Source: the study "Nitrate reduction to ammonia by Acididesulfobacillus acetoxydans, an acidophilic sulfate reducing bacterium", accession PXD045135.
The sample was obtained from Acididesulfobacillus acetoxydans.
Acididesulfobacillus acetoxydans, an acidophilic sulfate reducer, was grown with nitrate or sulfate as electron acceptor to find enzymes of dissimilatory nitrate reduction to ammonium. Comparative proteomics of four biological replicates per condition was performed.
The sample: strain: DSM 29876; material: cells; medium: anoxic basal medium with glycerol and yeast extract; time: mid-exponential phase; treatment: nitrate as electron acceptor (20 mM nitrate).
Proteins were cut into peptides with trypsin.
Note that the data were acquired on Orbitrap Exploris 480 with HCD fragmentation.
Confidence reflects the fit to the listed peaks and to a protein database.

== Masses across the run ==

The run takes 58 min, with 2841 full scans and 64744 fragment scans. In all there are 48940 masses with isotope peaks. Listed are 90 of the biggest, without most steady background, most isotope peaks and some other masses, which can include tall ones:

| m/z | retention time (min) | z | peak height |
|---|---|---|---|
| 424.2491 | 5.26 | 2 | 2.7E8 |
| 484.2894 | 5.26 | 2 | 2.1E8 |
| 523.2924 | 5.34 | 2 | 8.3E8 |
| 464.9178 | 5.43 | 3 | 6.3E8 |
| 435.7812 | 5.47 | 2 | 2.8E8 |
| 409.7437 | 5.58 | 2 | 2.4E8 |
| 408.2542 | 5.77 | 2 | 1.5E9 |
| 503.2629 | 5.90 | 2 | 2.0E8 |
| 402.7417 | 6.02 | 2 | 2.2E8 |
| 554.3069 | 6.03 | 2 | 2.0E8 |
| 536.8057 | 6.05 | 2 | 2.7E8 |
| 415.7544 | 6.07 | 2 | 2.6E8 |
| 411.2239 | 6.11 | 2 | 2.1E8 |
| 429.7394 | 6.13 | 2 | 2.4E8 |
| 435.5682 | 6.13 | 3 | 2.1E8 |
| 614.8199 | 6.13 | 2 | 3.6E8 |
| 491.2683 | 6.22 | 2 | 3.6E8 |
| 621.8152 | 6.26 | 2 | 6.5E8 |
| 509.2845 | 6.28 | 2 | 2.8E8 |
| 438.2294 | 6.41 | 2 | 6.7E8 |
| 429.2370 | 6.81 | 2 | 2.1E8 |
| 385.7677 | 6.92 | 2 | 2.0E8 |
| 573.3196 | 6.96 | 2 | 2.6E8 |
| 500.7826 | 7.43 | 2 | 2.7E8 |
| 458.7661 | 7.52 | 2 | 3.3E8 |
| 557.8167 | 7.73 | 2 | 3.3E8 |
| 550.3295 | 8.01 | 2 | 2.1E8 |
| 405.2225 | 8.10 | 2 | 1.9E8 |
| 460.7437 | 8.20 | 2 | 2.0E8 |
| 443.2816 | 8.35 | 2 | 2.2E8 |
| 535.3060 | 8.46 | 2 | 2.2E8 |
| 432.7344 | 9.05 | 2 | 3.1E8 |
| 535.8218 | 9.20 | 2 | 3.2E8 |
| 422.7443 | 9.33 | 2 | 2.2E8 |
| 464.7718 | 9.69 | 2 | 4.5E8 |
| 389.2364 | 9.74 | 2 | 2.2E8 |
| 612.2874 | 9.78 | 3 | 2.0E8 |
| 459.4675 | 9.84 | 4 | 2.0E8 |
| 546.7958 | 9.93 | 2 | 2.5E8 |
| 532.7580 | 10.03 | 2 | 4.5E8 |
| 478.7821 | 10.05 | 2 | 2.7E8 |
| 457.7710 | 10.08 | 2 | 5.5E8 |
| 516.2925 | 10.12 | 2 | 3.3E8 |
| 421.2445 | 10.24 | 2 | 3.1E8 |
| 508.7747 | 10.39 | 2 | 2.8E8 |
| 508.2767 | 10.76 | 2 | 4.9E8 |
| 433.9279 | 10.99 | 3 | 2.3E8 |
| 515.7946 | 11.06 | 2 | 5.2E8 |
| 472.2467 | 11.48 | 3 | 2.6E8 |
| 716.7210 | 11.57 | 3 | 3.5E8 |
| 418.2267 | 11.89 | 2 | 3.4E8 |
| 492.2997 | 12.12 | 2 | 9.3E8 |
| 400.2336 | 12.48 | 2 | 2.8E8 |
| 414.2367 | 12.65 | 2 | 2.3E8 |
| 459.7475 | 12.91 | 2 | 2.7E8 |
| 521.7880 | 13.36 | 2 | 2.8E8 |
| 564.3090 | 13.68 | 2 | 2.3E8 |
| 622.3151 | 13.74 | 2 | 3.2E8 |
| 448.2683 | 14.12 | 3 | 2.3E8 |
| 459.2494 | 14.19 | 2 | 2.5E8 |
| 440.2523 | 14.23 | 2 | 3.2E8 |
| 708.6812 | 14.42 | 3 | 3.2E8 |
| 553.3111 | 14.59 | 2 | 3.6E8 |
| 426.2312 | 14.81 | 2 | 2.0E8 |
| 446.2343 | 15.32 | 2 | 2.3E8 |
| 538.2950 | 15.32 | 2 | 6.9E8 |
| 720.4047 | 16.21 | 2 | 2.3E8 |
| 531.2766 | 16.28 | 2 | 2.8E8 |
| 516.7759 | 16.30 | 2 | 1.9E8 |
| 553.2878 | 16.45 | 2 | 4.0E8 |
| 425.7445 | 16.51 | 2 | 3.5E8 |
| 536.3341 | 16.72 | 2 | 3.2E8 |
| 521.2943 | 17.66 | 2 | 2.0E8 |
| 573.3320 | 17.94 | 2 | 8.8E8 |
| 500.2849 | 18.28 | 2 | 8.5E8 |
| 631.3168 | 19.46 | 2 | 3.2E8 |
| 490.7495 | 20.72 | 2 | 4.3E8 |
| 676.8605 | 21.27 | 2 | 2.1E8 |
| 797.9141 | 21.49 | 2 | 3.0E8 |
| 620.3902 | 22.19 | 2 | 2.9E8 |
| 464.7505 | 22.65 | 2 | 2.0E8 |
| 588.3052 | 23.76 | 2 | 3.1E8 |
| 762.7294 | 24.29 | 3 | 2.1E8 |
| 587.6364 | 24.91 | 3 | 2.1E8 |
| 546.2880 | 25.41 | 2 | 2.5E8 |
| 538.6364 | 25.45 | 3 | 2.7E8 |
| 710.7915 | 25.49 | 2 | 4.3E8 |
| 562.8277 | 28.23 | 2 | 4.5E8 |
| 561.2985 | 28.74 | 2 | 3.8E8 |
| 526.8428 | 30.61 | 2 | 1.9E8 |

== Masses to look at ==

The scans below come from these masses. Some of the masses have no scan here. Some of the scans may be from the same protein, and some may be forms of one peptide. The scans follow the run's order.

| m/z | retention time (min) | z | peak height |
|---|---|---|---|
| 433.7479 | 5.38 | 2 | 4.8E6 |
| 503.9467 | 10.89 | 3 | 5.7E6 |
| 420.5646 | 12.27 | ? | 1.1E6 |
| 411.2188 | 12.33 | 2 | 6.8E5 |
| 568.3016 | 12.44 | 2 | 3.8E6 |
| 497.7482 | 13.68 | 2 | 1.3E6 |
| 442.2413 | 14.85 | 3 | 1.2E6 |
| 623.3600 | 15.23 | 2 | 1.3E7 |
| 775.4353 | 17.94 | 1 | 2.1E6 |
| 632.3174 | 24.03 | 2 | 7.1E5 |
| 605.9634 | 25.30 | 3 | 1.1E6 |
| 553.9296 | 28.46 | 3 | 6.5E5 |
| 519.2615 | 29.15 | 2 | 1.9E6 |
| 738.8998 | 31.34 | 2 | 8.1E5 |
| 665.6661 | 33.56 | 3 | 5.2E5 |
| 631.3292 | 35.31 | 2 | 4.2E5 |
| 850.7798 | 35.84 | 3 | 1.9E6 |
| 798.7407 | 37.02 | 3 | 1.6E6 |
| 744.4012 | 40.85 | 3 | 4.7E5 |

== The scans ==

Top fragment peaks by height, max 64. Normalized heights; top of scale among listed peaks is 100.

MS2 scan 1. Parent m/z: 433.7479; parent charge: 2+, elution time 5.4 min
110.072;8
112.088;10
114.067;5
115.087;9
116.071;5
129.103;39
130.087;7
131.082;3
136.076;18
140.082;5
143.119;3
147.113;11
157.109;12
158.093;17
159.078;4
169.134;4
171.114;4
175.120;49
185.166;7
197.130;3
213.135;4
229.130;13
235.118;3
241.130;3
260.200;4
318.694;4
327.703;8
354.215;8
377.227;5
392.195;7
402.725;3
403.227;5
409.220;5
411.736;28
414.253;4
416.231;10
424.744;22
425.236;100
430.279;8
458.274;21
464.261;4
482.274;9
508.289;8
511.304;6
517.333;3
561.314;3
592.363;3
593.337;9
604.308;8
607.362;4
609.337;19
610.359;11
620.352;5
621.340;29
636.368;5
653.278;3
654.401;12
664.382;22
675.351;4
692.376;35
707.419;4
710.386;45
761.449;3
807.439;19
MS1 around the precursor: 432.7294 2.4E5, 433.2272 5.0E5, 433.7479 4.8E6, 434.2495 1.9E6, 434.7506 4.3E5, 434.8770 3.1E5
Hits:
- RTTVYAR - 0.99
Protein: Acylase ACY 1 (DEACI_1130, A0A8S0XVS0)
Peak labels: 112.088 imm R-NH3, 136.076 imm Y, 157.109 y1-H2O, 158.093 y1-NH3, 175.120 y1, 229.130 y2-NH3, 241.130 b2-NH3, 392.195 y3-NH3, 409.220 y3, 424.744 prec-H2O²⁺, 425.236 prec-NH3²⁺, 430.279 a4, 458.274 b4, 508.289 y4, 604.308 b5-NH3, 609.337 y5, 621.340 b5, 664.382 a6, 675.351 b6-NH3, 692.376 b6, 710.386 y6

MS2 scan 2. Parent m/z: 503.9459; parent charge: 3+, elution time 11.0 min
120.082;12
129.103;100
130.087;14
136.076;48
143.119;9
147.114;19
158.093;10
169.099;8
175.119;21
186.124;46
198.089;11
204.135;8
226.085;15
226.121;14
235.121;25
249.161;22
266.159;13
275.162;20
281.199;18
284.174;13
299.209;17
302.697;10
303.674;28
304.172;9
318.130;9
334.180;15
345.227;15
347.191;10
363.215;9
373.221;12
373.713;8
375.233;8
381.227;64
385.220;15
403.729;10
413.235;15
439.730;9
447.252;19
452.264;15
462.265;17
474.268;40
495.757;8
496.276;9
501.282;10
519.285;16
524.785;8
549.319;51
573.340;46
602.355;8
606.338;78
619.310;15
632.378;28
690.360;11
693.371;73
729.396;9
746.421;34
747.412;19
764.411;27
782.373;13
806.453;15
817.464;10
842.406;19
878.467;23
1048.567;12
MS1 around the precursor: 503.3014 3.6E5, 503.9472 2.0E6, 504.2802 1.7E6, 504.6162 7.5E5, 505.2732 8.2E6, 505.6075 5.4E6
Hits:
- GKLYGLNASGPAPHK - 0.99
Protein: Acylase ACY 1 (DEACI_1130, A0A8S0XVS0)
Peak labels: 129.103 y1-H2O, 130.087 y1-NH3, 136.076 imm Y, 147.114 y1, 169.099 b2-NH3, 186.124 b2, 226.121 internal GPA, 235.121 internal PH, 275.162 y5²⁺, 281.199 b3-H2O, 284.174 y2, 299.209 b3, 303.674 y6²⁺, 334.180 internal LYG, 347.191 y7²⁺, 363.215 y3-H2O, 373.713 b7²⁺, 381.227 y3, 439.730 y9²⁺, 452.264 y4, 462.265 b4, 496.276 y10²⁺, 501.282 b5-H2O, 524.785 y11²⁺, 549.319 y5, 606.338 y6, 632.378 b6, 693.371 y7, 729.396 b7-NH3, 746.421 b7, 764.411 y8, 817.464 b8, 878.467 y9, 1048.567 y11

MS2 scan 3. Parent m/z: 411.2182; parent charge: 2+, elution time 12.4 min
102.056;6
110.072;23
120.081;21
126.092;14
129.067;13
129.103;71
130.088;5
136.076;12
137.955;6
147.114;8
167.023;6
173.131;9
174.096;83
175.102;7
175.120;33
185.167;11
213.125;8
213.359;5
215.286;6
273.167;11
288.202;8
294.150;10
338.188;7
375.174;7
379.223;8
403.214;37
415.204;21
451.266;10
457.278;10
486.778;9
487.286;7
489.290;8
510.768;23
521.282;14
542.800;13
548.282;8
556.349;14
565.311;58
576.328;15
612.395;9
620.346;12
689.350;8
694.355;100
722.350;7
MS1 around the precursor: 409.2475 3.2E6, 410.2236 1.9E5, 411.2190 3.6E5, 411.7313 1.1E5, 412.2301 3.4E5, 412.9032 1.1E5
Hits:
- QQGGYLR - 0.75
- something unlisted - 0.25
Protein: Acylase ACY 1 (DEACI_1130, A0A8S0XVS0), if the peptide is right
Peak labels: 136.076 imm Y, 175.120 y1, 288.202 y2, 451.266 y3, 548.282 y5-NH3, 565.311 y5

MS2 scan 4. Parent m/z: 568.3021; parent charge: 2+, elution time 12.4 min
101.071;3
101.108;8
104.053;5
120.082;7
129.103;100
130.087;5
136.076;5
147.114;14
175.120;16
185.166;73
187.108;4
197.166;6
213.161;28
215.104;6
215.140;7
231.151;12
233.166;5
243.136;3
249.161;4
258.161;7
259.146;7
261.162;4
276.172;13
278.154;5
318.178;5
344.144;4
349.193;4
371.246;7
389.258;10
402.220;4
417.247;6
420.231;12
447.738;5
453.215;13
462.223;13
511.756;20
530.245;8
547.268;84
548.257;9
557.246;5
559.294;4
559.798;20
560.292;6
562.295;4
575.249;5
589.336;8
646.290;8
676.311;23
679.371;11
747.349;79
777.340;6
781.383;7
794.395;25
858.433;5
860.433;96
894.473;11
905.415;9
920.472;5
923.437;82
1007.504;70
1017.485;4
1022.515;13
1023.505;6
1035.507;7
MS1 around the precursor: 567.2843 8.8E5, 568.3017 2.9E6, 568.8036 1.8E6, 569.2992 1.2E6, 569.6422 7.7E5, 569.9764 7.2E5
Hits:
- KFIAEPGSMR - 0.99
Protein: Acylase ACY 1 (DEACI_1130, A0A8S0XVS0)
Peak labels: 101.108 a1, 104.053 imm M, 120.082 imm F, 175.120 y1, 233.166 internal FI-CO, 258.161 b2-H2O, 259.146 b2-NH3, 261.162 internal FI, 276.172 b2, 371.246 b3-H2O, 389.258 b3, 530.245 y5-NH3, 547.268 y5, 559.294 prec-H2O²⁺, 589.336 b5, 676.311 y6, 747.349 y7, 860.433 y8, 1007.504 y9

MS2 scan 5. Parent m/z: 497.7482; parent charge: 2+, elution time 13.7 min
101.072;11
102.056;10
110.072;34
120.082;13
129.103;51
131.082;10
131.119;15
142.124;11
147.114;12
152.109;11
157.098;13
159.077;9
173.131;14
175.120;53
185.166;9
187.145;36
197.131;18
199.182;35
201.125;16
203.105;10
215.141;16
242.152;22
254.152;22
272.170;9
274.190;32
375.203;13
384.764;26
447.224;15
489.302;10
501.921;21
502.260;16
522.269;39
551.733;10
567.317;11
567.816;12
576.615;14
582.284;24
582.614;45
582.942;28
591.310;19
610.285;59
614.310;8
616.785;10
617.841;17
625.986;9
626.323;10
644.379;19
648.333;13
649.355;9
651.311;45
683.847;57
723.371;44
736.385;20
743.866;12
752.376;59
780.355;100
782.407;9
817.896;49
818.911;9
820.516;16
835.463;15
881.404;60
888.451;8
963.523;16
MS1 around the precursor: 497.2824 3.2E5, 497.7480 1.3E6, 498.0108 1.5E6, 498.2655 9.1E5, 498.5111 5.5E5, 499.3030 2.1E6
Hits:
- LTEEFAER - 0.99
Protein: Putative pre-16S rRNA nuclease (DEACI_1496, A0A8S0WNZ8)
Peak labels: 102.056 imm E, 120.082 imm F, 175.120 y1, 187.145 a2, 197.131 b2-H2O, 215.141 b2, 375.203 y3, 522.269 y4, 651.311 y5, 780.355 y6, 881.404 y7
Likely also present: GVVTGIQVSHSHIR (3+, m/z 497.28): 157.098 b2, 649.355 y5, 736.385 y6, 835.463 y7, 963.523 y8

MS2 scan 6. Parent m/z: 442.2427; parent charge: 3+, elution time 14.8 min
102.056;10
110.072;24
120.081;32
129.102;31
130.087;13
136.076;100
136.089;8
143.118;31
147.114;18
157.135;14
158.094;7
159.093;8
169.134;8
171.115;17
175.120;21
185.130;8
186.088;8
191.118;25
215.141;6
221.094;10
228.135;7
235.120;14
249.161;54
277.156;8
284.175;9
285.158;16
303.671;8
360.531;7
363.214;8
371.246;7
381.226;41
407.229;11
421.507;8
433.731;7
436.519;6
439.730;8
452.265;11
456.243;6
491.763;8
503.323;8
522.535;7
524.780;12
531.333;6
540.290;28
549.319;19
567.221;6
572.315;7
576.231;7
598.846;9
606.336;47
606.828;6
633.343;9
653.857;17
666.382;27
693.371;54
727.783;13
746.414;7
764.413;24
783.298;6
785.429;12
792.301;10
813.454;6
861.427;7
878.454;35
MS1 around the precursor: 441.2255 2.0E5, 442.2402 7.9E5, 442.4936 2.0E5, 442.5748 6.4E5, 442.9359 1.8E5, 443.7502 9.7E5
Relative to scan 2, the neutral mass is about 185.11 Da lighter. Shared peaks include that scan's y5, y6, y6²⁺, y7, y8, y9, y9²⁺ and y11²⁺. Moved by the same mass: that scan's b4 to 277.156 (b2 here).
Hits:
- LYGLNASGPAPHK - 0.99
Protein: Acylase ACY 1 (DEACI_1130, A0A8S0XVS0)
Peak labels: 110.072 imm H, 129.102 y1-H2O, 130.087 y1-NH3, 136.076 imm Y, 143.118 internal GL-CO, 147.114 y1, 158.094 internal NA-CO, 171.115 internal GL, 186.088 internal NA, 191.118 y3²⁺, 221.094 internal YG, 228.135 internal LN, 235.120 internal PH, 249.161 a2, 277.156 b2, 284.175 y2, 285.158 internal GLN, 303.671 y6²⁺, 363.214 y3-H2O, 381.226 y3, 439.730 y9²⁺, 452.265 y4, 524.780 y11²⁺, 549.319 y5, 606.336 y6, 693.371 y7, 764.413 y8, 861.427 y9-NH3, 878.454 y9

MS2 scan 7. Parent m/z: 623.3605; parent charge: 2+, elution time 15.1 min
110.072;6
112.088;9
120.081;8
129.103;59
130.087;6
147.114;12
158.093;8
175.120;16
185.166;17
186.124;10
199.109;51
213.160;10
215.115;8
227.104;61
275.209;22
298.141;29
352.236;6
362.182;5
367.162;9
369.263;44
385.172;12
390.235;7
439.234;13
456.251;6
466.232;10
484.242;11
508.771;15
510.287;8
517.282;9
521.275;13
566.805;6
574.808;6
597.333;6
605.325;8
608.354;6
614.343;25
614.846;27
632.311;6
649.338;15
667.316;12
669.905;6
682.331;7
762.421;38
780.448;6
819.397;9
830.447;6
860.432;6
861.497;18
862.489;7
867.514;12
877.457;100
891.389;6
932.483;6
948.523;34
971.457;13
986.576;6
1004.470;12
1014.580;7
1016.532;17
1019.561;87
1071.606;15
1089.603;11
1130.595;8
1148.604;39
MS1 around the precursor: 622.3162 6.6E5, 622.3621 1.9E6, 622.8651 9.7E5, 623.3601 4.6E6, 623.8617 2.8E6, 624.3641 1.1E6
Hits:
- IVRPLGSGSFGR - 0.99
Protein: Acylase ACY 1 (DEACI_1130, A0A8S0XVS0)
Peak labels: 112.088 imm R-NH3, 120.081 imm F, 158.093 y1-NH3, 175.120 y1, 185.166 a2, 213.160 b2, 215.115 y2-NH3, 352.236 b3-NH3, 362.182 y3-NH3, 369.263 b3, 439.234 y9²⁺, 466.232 y4, 508.771 y10-NH3²⁺, 517.282 y10²⁺, 566.805 y11²⁺, 614.343 prec-H2O²⁺, 614.846 prec-NH3²⁺, 667.316 y7, 860.432 y9-NH3, 867.514 b9, 877.457 y9, 1014.580 b10, 1016.532 y10-NH3, 1071.606 b11

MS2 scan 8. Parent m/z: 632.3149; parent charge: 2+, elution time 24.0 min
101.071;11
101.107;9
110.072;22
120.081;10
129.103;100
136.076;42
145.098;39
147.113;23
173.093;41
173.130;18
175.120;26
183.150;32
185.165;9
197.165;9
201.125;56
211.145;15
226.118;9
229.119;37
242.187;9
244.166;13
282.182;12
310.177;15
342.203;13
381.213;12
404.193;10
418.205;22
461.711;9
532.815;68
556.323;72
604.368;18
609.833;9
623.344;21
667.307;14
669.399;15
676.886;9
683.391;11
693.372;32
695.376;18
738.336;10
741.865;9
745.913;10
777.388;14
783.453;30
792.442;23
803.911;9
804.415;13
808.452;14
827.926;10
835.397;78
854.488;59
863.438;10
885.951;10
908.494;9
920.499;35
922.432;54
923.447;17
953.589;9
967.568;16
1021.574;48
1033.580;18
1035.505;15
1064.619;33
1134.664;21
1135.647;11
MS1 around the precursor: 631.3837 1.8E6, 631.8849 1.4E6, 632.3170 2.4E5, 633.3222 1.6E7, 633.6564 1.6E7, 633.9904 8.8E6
Hits:
- DLLSPAYAEER - 0.99
Protein: Acylase ACY 1 (DEACI_1130, A0A8S0XVS0)
Peak labels: 136.076 imm Y, 175.120 y1, 201.125 a2, 229.119 b2, 342.203 b3, 418.205 y7²⁺, 461.711 y8²⁺, 667.307 y5, 738.336 y6, 835.397 y7, 922.432 y8, 1035.505 y9
Likely also present: VTPLANLPAVNR (2+, m/z 632.88): 556.323 y5, 783.453 y7, 854.488 y8, 967.568 y9, 1064.619 y10

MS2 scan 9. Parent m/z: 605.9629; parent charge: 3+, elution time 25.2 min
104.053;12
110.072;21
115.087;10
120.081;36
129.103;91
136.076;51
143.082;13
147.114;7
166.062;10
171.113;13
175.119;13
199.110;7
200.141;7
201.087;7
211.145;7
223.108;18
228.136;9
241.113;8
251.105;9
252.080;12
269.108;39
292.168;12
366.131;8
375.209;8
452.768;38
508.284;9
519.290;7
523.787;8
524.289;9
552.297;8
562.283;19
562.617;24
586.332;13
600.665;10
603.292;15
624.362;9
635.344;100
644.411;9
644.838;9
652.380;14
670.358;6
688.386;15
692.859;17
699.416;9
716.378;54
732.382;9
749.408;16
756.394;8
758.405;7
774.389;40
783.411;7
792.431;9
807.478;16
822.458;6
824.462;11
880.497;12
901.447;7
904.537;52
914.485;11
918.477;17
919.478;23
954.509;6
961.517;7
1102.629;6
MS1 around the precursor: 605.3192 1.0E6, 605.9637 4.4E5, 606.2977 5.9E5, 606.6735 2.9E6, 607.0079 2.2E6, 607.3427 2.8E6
Hits:
- MHYDPLFYPYASRR - 0.90
Protein: Acylase ACY 1 (DEACI_1130, A0A8S0XVS0)
Peak labels: 104.053 imm M, 110.072 imm H, 120.081 imm F, 136.076 imm Y, 175.119 y1, 241.113 a2, 269.108 b2, 375.209 y6²⁺, 562.283 y13³⁺, 562.617 y13³⁺+i, 635.344 y10²⁺, 692.859 y11²⁺, 732.382 y6-NH3, 749.408 y6, 774.389 y12²⁺

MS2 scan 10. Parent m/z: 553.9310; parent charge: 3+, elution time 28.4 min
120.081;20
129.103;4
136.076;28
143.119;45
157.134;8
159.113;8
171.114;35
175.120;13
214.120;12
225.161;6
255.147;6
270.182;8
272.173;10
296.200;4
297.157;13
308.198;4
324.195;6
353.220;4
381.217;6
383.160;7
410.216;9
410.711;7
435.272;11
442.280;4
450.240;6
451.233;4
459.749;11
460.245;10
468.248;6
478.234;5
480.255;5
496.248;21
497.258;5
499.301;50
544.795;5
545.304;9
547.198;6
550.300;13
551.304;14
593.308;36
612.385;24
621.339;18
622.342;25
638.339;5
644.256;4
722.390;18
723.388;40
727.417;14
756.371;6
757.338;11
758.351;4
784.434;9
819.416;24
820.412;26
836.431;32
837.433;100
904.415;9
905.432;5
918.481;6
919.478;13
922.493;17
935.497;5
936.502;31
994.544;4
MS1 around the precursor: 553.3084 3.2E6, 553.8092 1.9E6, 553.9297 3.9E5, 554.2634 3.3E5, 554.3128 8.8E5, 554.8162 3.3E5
Relative to scan 9, this peptide measures about 156.10 Da lighter. The peaks in common include scan 9's y1. Shifted by that mass, divided by the ion's charge: that scan's y6 to 593.308 (y5 here), y6²⁺ to 297.157 (y5²⁺ here).
Hits:
- MHYDPLFYPYASR - 0.99
Protein: Acylase ACY 1 (DEACI_1130, A0A8S0XVS0)
Peak labels: 120.081 imm F, 136.076 imm Y, 175.120 y1, 297.157 y5²⁺, 496.248 y4, 547.198 b4, 593.308 y5, 644.256 b5, 756.371 y6, 757.338 b6, 904.415 b7
Likely also present: GLVNTADFLR (2+, m/z 553.31): 171.114 b2, 270.182 b3, 435.272 y3, 550.300 y4, 621.339 y5, 722.390 y6, 836.431 y7, 935.497 y8

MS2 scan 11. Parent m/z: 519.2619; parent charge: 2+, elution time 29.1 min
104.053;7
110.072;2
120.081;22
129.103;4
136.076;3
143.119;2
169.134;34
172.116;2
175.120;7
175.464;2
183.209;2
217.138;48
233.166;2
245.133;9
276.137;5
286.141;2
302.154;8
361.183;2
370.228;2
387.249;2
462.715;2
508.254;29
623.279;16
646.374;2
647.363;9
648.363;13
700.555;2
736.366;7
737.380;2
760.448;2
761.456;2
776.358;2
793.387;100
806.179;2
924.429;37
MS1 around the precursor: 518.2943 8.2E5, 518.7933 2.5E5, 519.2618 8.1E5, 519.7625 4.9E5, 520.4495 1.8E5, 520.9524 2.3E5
Hits:
- IMGLDFGER - 0.99
Protein: Putative pre-16S rRNA nuclease (DEACI_1496, A0A8S0WNZ8)
Peak labels: 104.053 imm M, 120.081 imm F, 175.120 y1, 217.138 a2, 245.133 b2, 286.141 internal GLD, 302.154 b3, 361.183 y3, 462.715 y8²⁺, 508.254 y4, 623.279 y5, 736.366 y6, 776.358 y7-NH3, 793.387 y7, 924.429 y8

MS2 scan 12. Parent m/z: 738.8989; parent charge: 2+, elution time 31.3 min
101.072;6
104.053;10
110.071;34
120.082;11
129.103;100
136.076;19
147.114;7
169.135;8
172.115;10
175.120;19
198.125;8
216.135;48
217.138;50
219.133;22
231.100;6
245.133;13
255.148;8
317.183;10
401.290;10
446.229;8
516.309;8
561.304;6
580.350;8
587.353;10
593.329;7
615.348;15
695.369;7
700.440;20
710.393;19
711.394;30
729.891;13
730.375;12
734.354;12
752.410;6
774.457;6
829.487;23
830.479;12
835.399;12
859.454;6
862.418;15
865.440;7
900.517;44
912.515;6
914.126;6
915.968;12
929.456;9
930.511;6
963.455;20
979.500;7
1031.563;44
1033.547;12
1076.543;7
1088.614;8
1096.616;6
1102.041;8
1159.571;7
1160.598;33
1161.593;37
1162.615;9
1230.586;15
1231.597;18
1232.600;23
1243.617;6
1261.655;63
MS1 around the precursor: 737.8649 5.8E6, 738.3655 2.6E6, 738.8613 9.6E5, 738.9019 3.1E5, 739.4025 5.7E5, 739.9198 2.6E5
Hits:
- SKTEMAELADLIR - 0.99
Protein: Putative pre-16S rRNA nuclease (DEACI_1496, A0A8S0WNZ8)
Peak labels: 104.053 imm M, 175.120 y1, 198.125 b2-H2O, 216.135 b2, 317.183 b3, 401.290 y3, 446.229 b4, 516.309 y4, 587.353 y5, 695.369 y12²⁺, 700.440 y6, 729.891 prec-H2O²⁺, 730.375 prec-NH3²⁺, 829.487 y7, 900.517 y8, 1031.563 y9, 1160.598 y10, 1161.593 y10+i, 1261.655 y11

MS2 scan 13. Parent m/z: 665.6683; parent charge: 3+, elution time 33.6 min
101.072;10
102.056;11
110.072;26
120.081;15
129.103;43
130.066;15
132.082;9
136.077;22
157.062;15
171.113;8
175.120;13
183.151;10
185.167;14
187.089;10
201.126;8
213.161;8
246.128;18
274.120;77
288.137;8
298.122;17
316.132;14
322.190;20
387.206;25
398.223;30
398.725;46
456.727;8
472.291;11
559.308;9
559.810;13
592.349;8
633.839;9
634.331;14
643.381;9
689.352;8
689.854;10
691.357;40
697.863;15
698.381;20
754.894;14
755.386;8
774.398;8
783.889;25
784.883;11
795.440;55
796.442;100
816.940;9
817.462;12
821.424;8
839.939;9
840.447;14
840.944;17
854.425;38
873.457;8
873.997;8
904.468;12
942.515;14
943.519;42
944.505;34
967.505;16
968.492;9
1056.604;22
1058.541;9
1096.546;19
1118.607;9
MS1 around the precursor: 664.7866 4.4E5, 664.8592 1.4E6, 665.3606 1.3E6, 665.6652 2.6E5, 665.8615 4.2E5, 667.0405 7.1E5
Hits:
- EWLGDQGLEIYGAMEKR - 0.99
Protein: Zinc- or iron-chelating domain containing protein (DEACI_0274, A0A8S0W1P0)
Peak labels: 101.072 imm Q, 102.056 a1, 136.077 imm Y, 175.120 y1, 288.137 a2, 298.122 b2-H2O, 316.132 b2, 633.839 y11²⁺, 634.331 y5, 689.352 y12-NH3²⁺, 689.854 y12-NH3²⁺+i, 691.357 y6, 697.863 y12²⁺, 755.386 y13²⁺, 783.889 y14²⁺, 840.447 y15²⁺, 840.944 y15²⁺+i, 854.425 y7, 967.505 y8, 1096.546 y9
Likely also present: SWIFPPEPSLR (2+, m/z 664.86): 274.120 b2, 387.206 b3, 472.291 y4, 795.440 y7, 942.515 y8

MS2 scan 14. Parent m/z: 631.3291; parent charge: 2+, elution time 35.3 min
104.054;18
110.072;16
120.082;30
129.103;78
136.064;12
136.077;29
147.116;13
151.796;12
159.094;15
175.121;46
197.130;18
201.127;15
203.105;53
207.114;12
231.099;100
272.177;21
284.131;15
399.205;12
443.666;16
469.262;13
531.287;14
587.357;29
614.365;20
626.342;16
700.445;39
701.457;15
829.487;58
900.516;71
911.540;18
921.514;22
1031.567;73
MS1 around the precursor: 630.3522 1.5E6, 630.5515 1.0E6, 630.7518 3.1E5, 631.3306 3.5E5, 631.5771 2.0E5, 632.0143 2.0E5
Relative to scan 12, this peptide measures about 215.14 Da lighter. Shared peaks include scan 12's y1, y5, y6, y7, y8 and y9.
Hits:
- TEMAELADLIR - 0.99
Protein: Putative pre-16S rRNA nuclease (DEACI_1496, A0A8S0WNZ8)
Peak labels: 104.054 imm M, 175.121 y1, 203.105 a2, 231.099 b2, 587.357 y5, 700.445 y6, 829.487 y7, 900.516 y8, 1031.567 y9

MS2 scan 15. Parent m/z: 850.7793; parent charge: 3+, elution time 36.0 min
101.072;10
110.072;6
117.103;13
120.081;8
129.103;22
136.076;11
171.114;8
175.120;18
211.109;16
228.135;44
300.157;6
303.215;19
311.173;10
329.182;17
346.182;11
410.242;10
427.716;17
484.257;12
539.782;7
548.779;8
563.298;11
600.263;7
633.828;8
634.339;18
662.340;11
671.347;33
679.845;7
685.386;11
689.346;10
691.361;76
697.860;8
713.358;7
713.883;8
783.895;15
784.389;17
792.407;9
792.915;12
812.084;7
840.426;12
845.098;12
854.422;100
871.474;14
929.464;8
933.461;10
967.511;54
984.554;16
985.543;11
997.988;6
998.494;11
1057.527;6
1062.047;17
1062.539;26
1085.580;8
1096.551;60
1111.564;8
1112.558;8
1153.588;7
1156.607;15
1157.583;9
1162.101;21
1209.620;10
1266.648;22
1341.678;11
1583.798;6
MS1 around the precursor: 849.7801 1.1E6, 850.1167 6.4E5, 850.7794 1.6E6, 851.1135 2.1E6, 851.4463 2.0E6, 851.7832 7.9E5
Relative to scan 13, this peptide measures about 555.33 Da heavier. Shared peaks include that scan's y5, y6, y7, y8, y9, y11²⁺, y12²⁺ and y14²⁺. Moved by the same mass: that scan's b2 to 871.474 (b7 here).
Hits:
- VQTVKEWLGDQGLEIYGAMEKR - 0.99
Protein: Zinc- or iron-chelating domain containing protein (DEACI_0274, A0A8S0W1P0)
Peak labels: 101.072 imm Q, 136.076 imm Y, 171.114 internal LG, 175.120 y1, 211.109 b2-NH3, 228.135 b2, 300.157 internal GLE, 303.215 y2, 311.173 b3-H2O, 329.182 b3, 346.182 y6²⁺, 410.242 b4-H2O, 427.716 y7²⁺, 484.257 y8²⁺, 539.782 y9-H2O²⁺, 548.779 y9²⁺, 563.298 y4, 633.828 y11²⁺, 634.339 y5, 662.340 b12-H2O²⁺, 671.347 b12²⁺, 685.386 b6, 689.346 y12-NH3²⁺, 691.361 y6, 697.860 y12²⁺, 783.895 y14²⁺, 792.407 b14²⁺, 792.915 b14²⁺+i, 840.426 y15²⁺, 845.098 prec-NH3³⁺, 854.422 y7, 871.474 b7, 933.461 y16²⁺, 967.511 y8, 984.554 b8, 997.988 y17²⁺, 998.494 y17²⁺+i, 1062.047 y18²⁺, 1096.551 y9, 1111.564 y19²⁺, 1153.588 y20-NH3²⁺, 1156.607 b10, 1162.101 y20²⁺, 1209.620 y10, 1266.648 y11, 1341.678 b12, 1583.798 b14

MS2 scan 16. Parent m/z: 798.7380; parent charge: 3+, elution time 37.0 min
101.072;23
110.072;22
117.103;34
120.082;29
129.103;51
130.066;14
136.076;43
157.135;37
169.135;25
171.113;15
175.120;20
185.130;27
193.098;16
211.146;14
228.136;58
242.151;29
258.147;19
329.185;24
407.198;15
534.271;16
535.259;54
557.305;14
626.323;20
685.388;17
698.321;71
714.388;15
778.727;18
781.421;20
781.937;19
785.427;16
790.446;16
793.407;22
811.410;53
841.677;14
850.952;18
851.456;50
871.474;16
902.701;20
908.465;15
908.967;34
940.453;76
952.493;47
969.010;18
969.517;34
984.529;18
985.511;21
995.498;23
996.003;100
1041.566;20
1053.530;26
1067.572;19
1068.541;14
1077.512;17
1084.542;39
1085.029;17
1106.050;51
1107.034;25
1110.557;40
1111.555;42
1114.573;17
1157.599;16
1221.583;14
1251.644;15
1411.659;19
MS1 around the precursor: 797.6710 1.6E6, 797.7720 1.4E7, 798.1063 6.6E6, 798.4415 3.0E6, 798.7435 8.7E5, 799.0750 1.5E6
Relative to scan 15, this peptide measures about 156.12 Da lighter. Shared peaks include scan 15's b2, b3, b6 and b7.
Hits:
- VQTVKEWLGDQGLEIYGAMEK - 0.90
Protein: Zinc- or iron-chelating domain containing protein (DEACI_0274, A0A8S0W1P0)
Peak labels: 101.072 imm Q, 129.103 y1-H2O, 130.066 y2-NH3²⁺, 136.076 imm Y, 228.136 b2, 258.147 y2-H2O, 329.185 b3, 407.198 y3, 535.259 y5, 685.388 b6, 698.321 y6, 793.407 y7-H2O, 811.410 y7, 871.474 b7, 940.453 y8, 985.511 b18-H2O²⁺, 1041.566 b9, 1053.530 y9, 1110.557 y10, 1111.555 y10+i, 1221.583 y11-NH3

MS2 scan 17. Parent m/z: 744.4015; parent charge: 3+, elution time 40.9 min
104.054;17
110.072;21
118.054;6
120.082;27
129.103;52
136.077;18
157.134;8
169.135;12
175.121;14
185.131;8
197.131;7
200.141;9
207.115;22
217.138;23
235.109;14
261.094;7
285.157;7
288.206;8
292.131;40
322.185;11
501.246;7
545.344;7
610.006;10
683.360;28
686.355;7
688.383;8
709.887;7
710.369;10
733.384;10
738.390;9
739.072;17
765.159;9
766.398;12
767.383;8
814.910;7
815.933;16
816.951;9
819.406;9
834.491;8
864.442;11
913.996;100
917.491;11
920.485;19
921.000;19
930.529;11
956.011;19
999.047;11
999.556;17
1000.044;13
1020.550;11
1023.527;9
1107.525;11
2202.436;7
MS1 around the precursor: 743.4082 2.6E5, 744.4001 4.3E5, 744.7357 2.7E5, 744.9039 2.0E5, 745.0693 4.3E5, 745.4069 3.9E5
Hits:
- SFGLPVVLWDERLTTAAAER - 0.90
Protein: Putative pre-16S rRNA nuclease (DEACI_1496, A0A8S0WNZ8)
Peak labels: 120.082 imm F, 169.135 internal PV-CO, 175.121 y1, 197.131 internal PV, 207.115 a2, 235.109 b2, 292.131 b3, 738.390 prec-H2O³⁺, 766.398 y13²⁺, 815.933 y14²⁺, 913.996 y16²⁺, 920.485 b17-NH3²⁺, 956.011 b18-NH3²⁺, 999.047 y18²⁺, 999.556 b9

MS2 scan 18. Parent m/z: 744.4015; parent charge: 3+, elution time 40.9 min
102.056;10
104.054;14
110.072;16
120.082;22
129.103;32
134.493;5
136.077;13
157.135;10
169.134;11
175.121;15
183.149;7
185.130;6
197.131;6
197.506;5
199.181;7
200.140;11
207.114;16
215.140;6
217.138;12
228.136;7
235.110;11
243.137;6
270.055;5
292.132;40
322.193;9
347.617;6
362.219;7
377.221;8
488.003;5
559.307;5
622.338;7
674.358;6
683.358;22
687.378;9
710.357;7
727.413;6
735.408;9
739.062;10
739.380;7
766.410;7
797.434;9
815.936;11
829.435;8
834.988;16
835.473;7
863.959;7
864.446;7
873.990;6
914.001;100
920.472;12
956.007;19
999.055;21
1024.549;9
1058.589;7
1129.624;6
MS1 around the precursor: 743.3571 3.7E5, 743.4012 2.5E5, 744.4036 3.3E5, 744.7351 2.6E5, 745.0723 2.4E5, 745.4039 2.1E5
The same precursor as scan 17 and at about the same time. Shared peaks include scan 17's b2, b3, y1, y13²⁺, y14²⁺, y16²⁺ and y18²⁺.
Hits:
- SFGLPVVLWDERLTTAAAER - 0.90
Protein: Putative pre-16S rRNA nuclease (DEACI_1496, A0A8S0WNZ8)
Peak labels: 102.056 imm E, 120.082 imm F, 169.134 internal PV-CO, 175.121 y1, 197.131 internal PV, 207.114 a2, 215.140 internal LT, 235.110 b2, 292.132 b3, 559.307 y10²⁺, 766.410 y13²⁺, 815.936 y14²⁺, 914.001 y16²⁺, 956.007 b18-NH3²⁺, 999.055 y18²⁺

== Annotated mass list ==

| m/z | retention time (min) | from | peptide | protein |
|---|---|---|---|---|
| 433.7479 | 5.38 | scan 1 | RTTVYAR | Acylase ACY 1 (A0A8S0XVS0) |
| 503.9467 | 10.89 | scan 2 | GKLYGLNASGPAPHK | Acylase ACY 1 (A0A8S0XVS0) |
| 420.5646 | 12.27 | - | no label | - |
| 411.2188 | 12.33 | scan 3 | QQGGYLR (uncertain) | Acylase ACY 1 (A0A8S0XVS0), if the peptide is right |
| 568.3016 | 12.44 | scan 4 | KFIAEPGSMR | Acylase ACY 1 (A0A8S0XVS0) |
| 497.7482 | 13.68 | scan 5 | LTEEFAER | Putative pre-16S rRNA nuclease (A0A8S0WNZ8) |
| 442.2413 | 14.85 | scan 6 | LYGLNASGPAPHK | Acylase ACY 1 (A0A8S0XVS0) |
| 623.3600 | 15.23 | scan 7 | IVRPLGSGSFGR | Acylase ACY 1 (A0A8S0XVS0) |
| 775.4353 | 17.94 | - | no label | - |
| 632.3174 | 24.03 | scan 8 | DLLSPAYAEER | Acylase ACY 1 (A0A8S0XVS0) |
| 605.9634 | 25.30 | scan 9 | MHYDPLFYPYASRR | Acylase ACY 1 (A0A8S0XVS0) |
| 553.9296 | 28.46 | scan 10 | MHYDPLFYPYASR | Acylase ACY 1 (A0A8S0XVS0) |
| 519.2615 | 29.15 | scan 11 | IMGLDFGER | Putative pre-16S rRNA nuclease (A0A8S0WNZ8) |
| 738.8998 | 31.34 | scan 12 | SKTEMAELADLIR | Putative pre-16S rRNA nuclease (A0A8S0WNZ8) |
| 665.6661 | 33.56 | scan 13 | EWLGDQGLEIYGAMEKR | Zinc- or iron-chelating domain containing protein (A0A8S0W1P0) |
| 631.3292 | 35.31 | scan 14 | TEMAELADLIR | Putative pre-16S rRNA nuclease (A0A8S0WNZ8) |
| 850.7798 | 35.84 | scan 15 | VQTVKEWLGDQGLEIYGAMEKR | Zinc- or iron-chelating domain containing protein (A0A8S0W1P0) |
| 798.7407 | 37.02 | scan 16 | VQTVKEWLGDQGLEIYGAMEK | Zinc- or iron-chelating domain containing protein (A0A8S0W1P0) |
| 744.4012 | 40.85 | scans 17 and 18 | SFGLPVVLWDERLTTAAAER | Putative pre-16S rRNA nuclease (A0A8S0WNZ8) |

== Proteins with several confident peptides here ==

- Scans 1, 2, 4, 6, 7, 8, 9 and 10: 8 peptides of Acylase ACY 1 (DEACI_1130, A0A8S0XVS0). These scans cover residues 1-20, 78-92, 310-319, 324-334 and 497-508 of its 535 residues. Scan 3 may belong here too.
- Scans 5, 11, 12, 14, 17 and 18: 5 peptides of Putative pre-16S rRNA nuclease (DEACI_1496, A0A8S0WNZ8). These scans cover residues 6-14, 37-49, 74-81 and 85-104 of its 138 residues.
- Scans 13, 15 and 16: 3 peptides of Zinc- or iron-chelating domain containing protein (DEACI_0274, A0A8S0W1P0). These scans cover residues 133-154 of its 241 residues.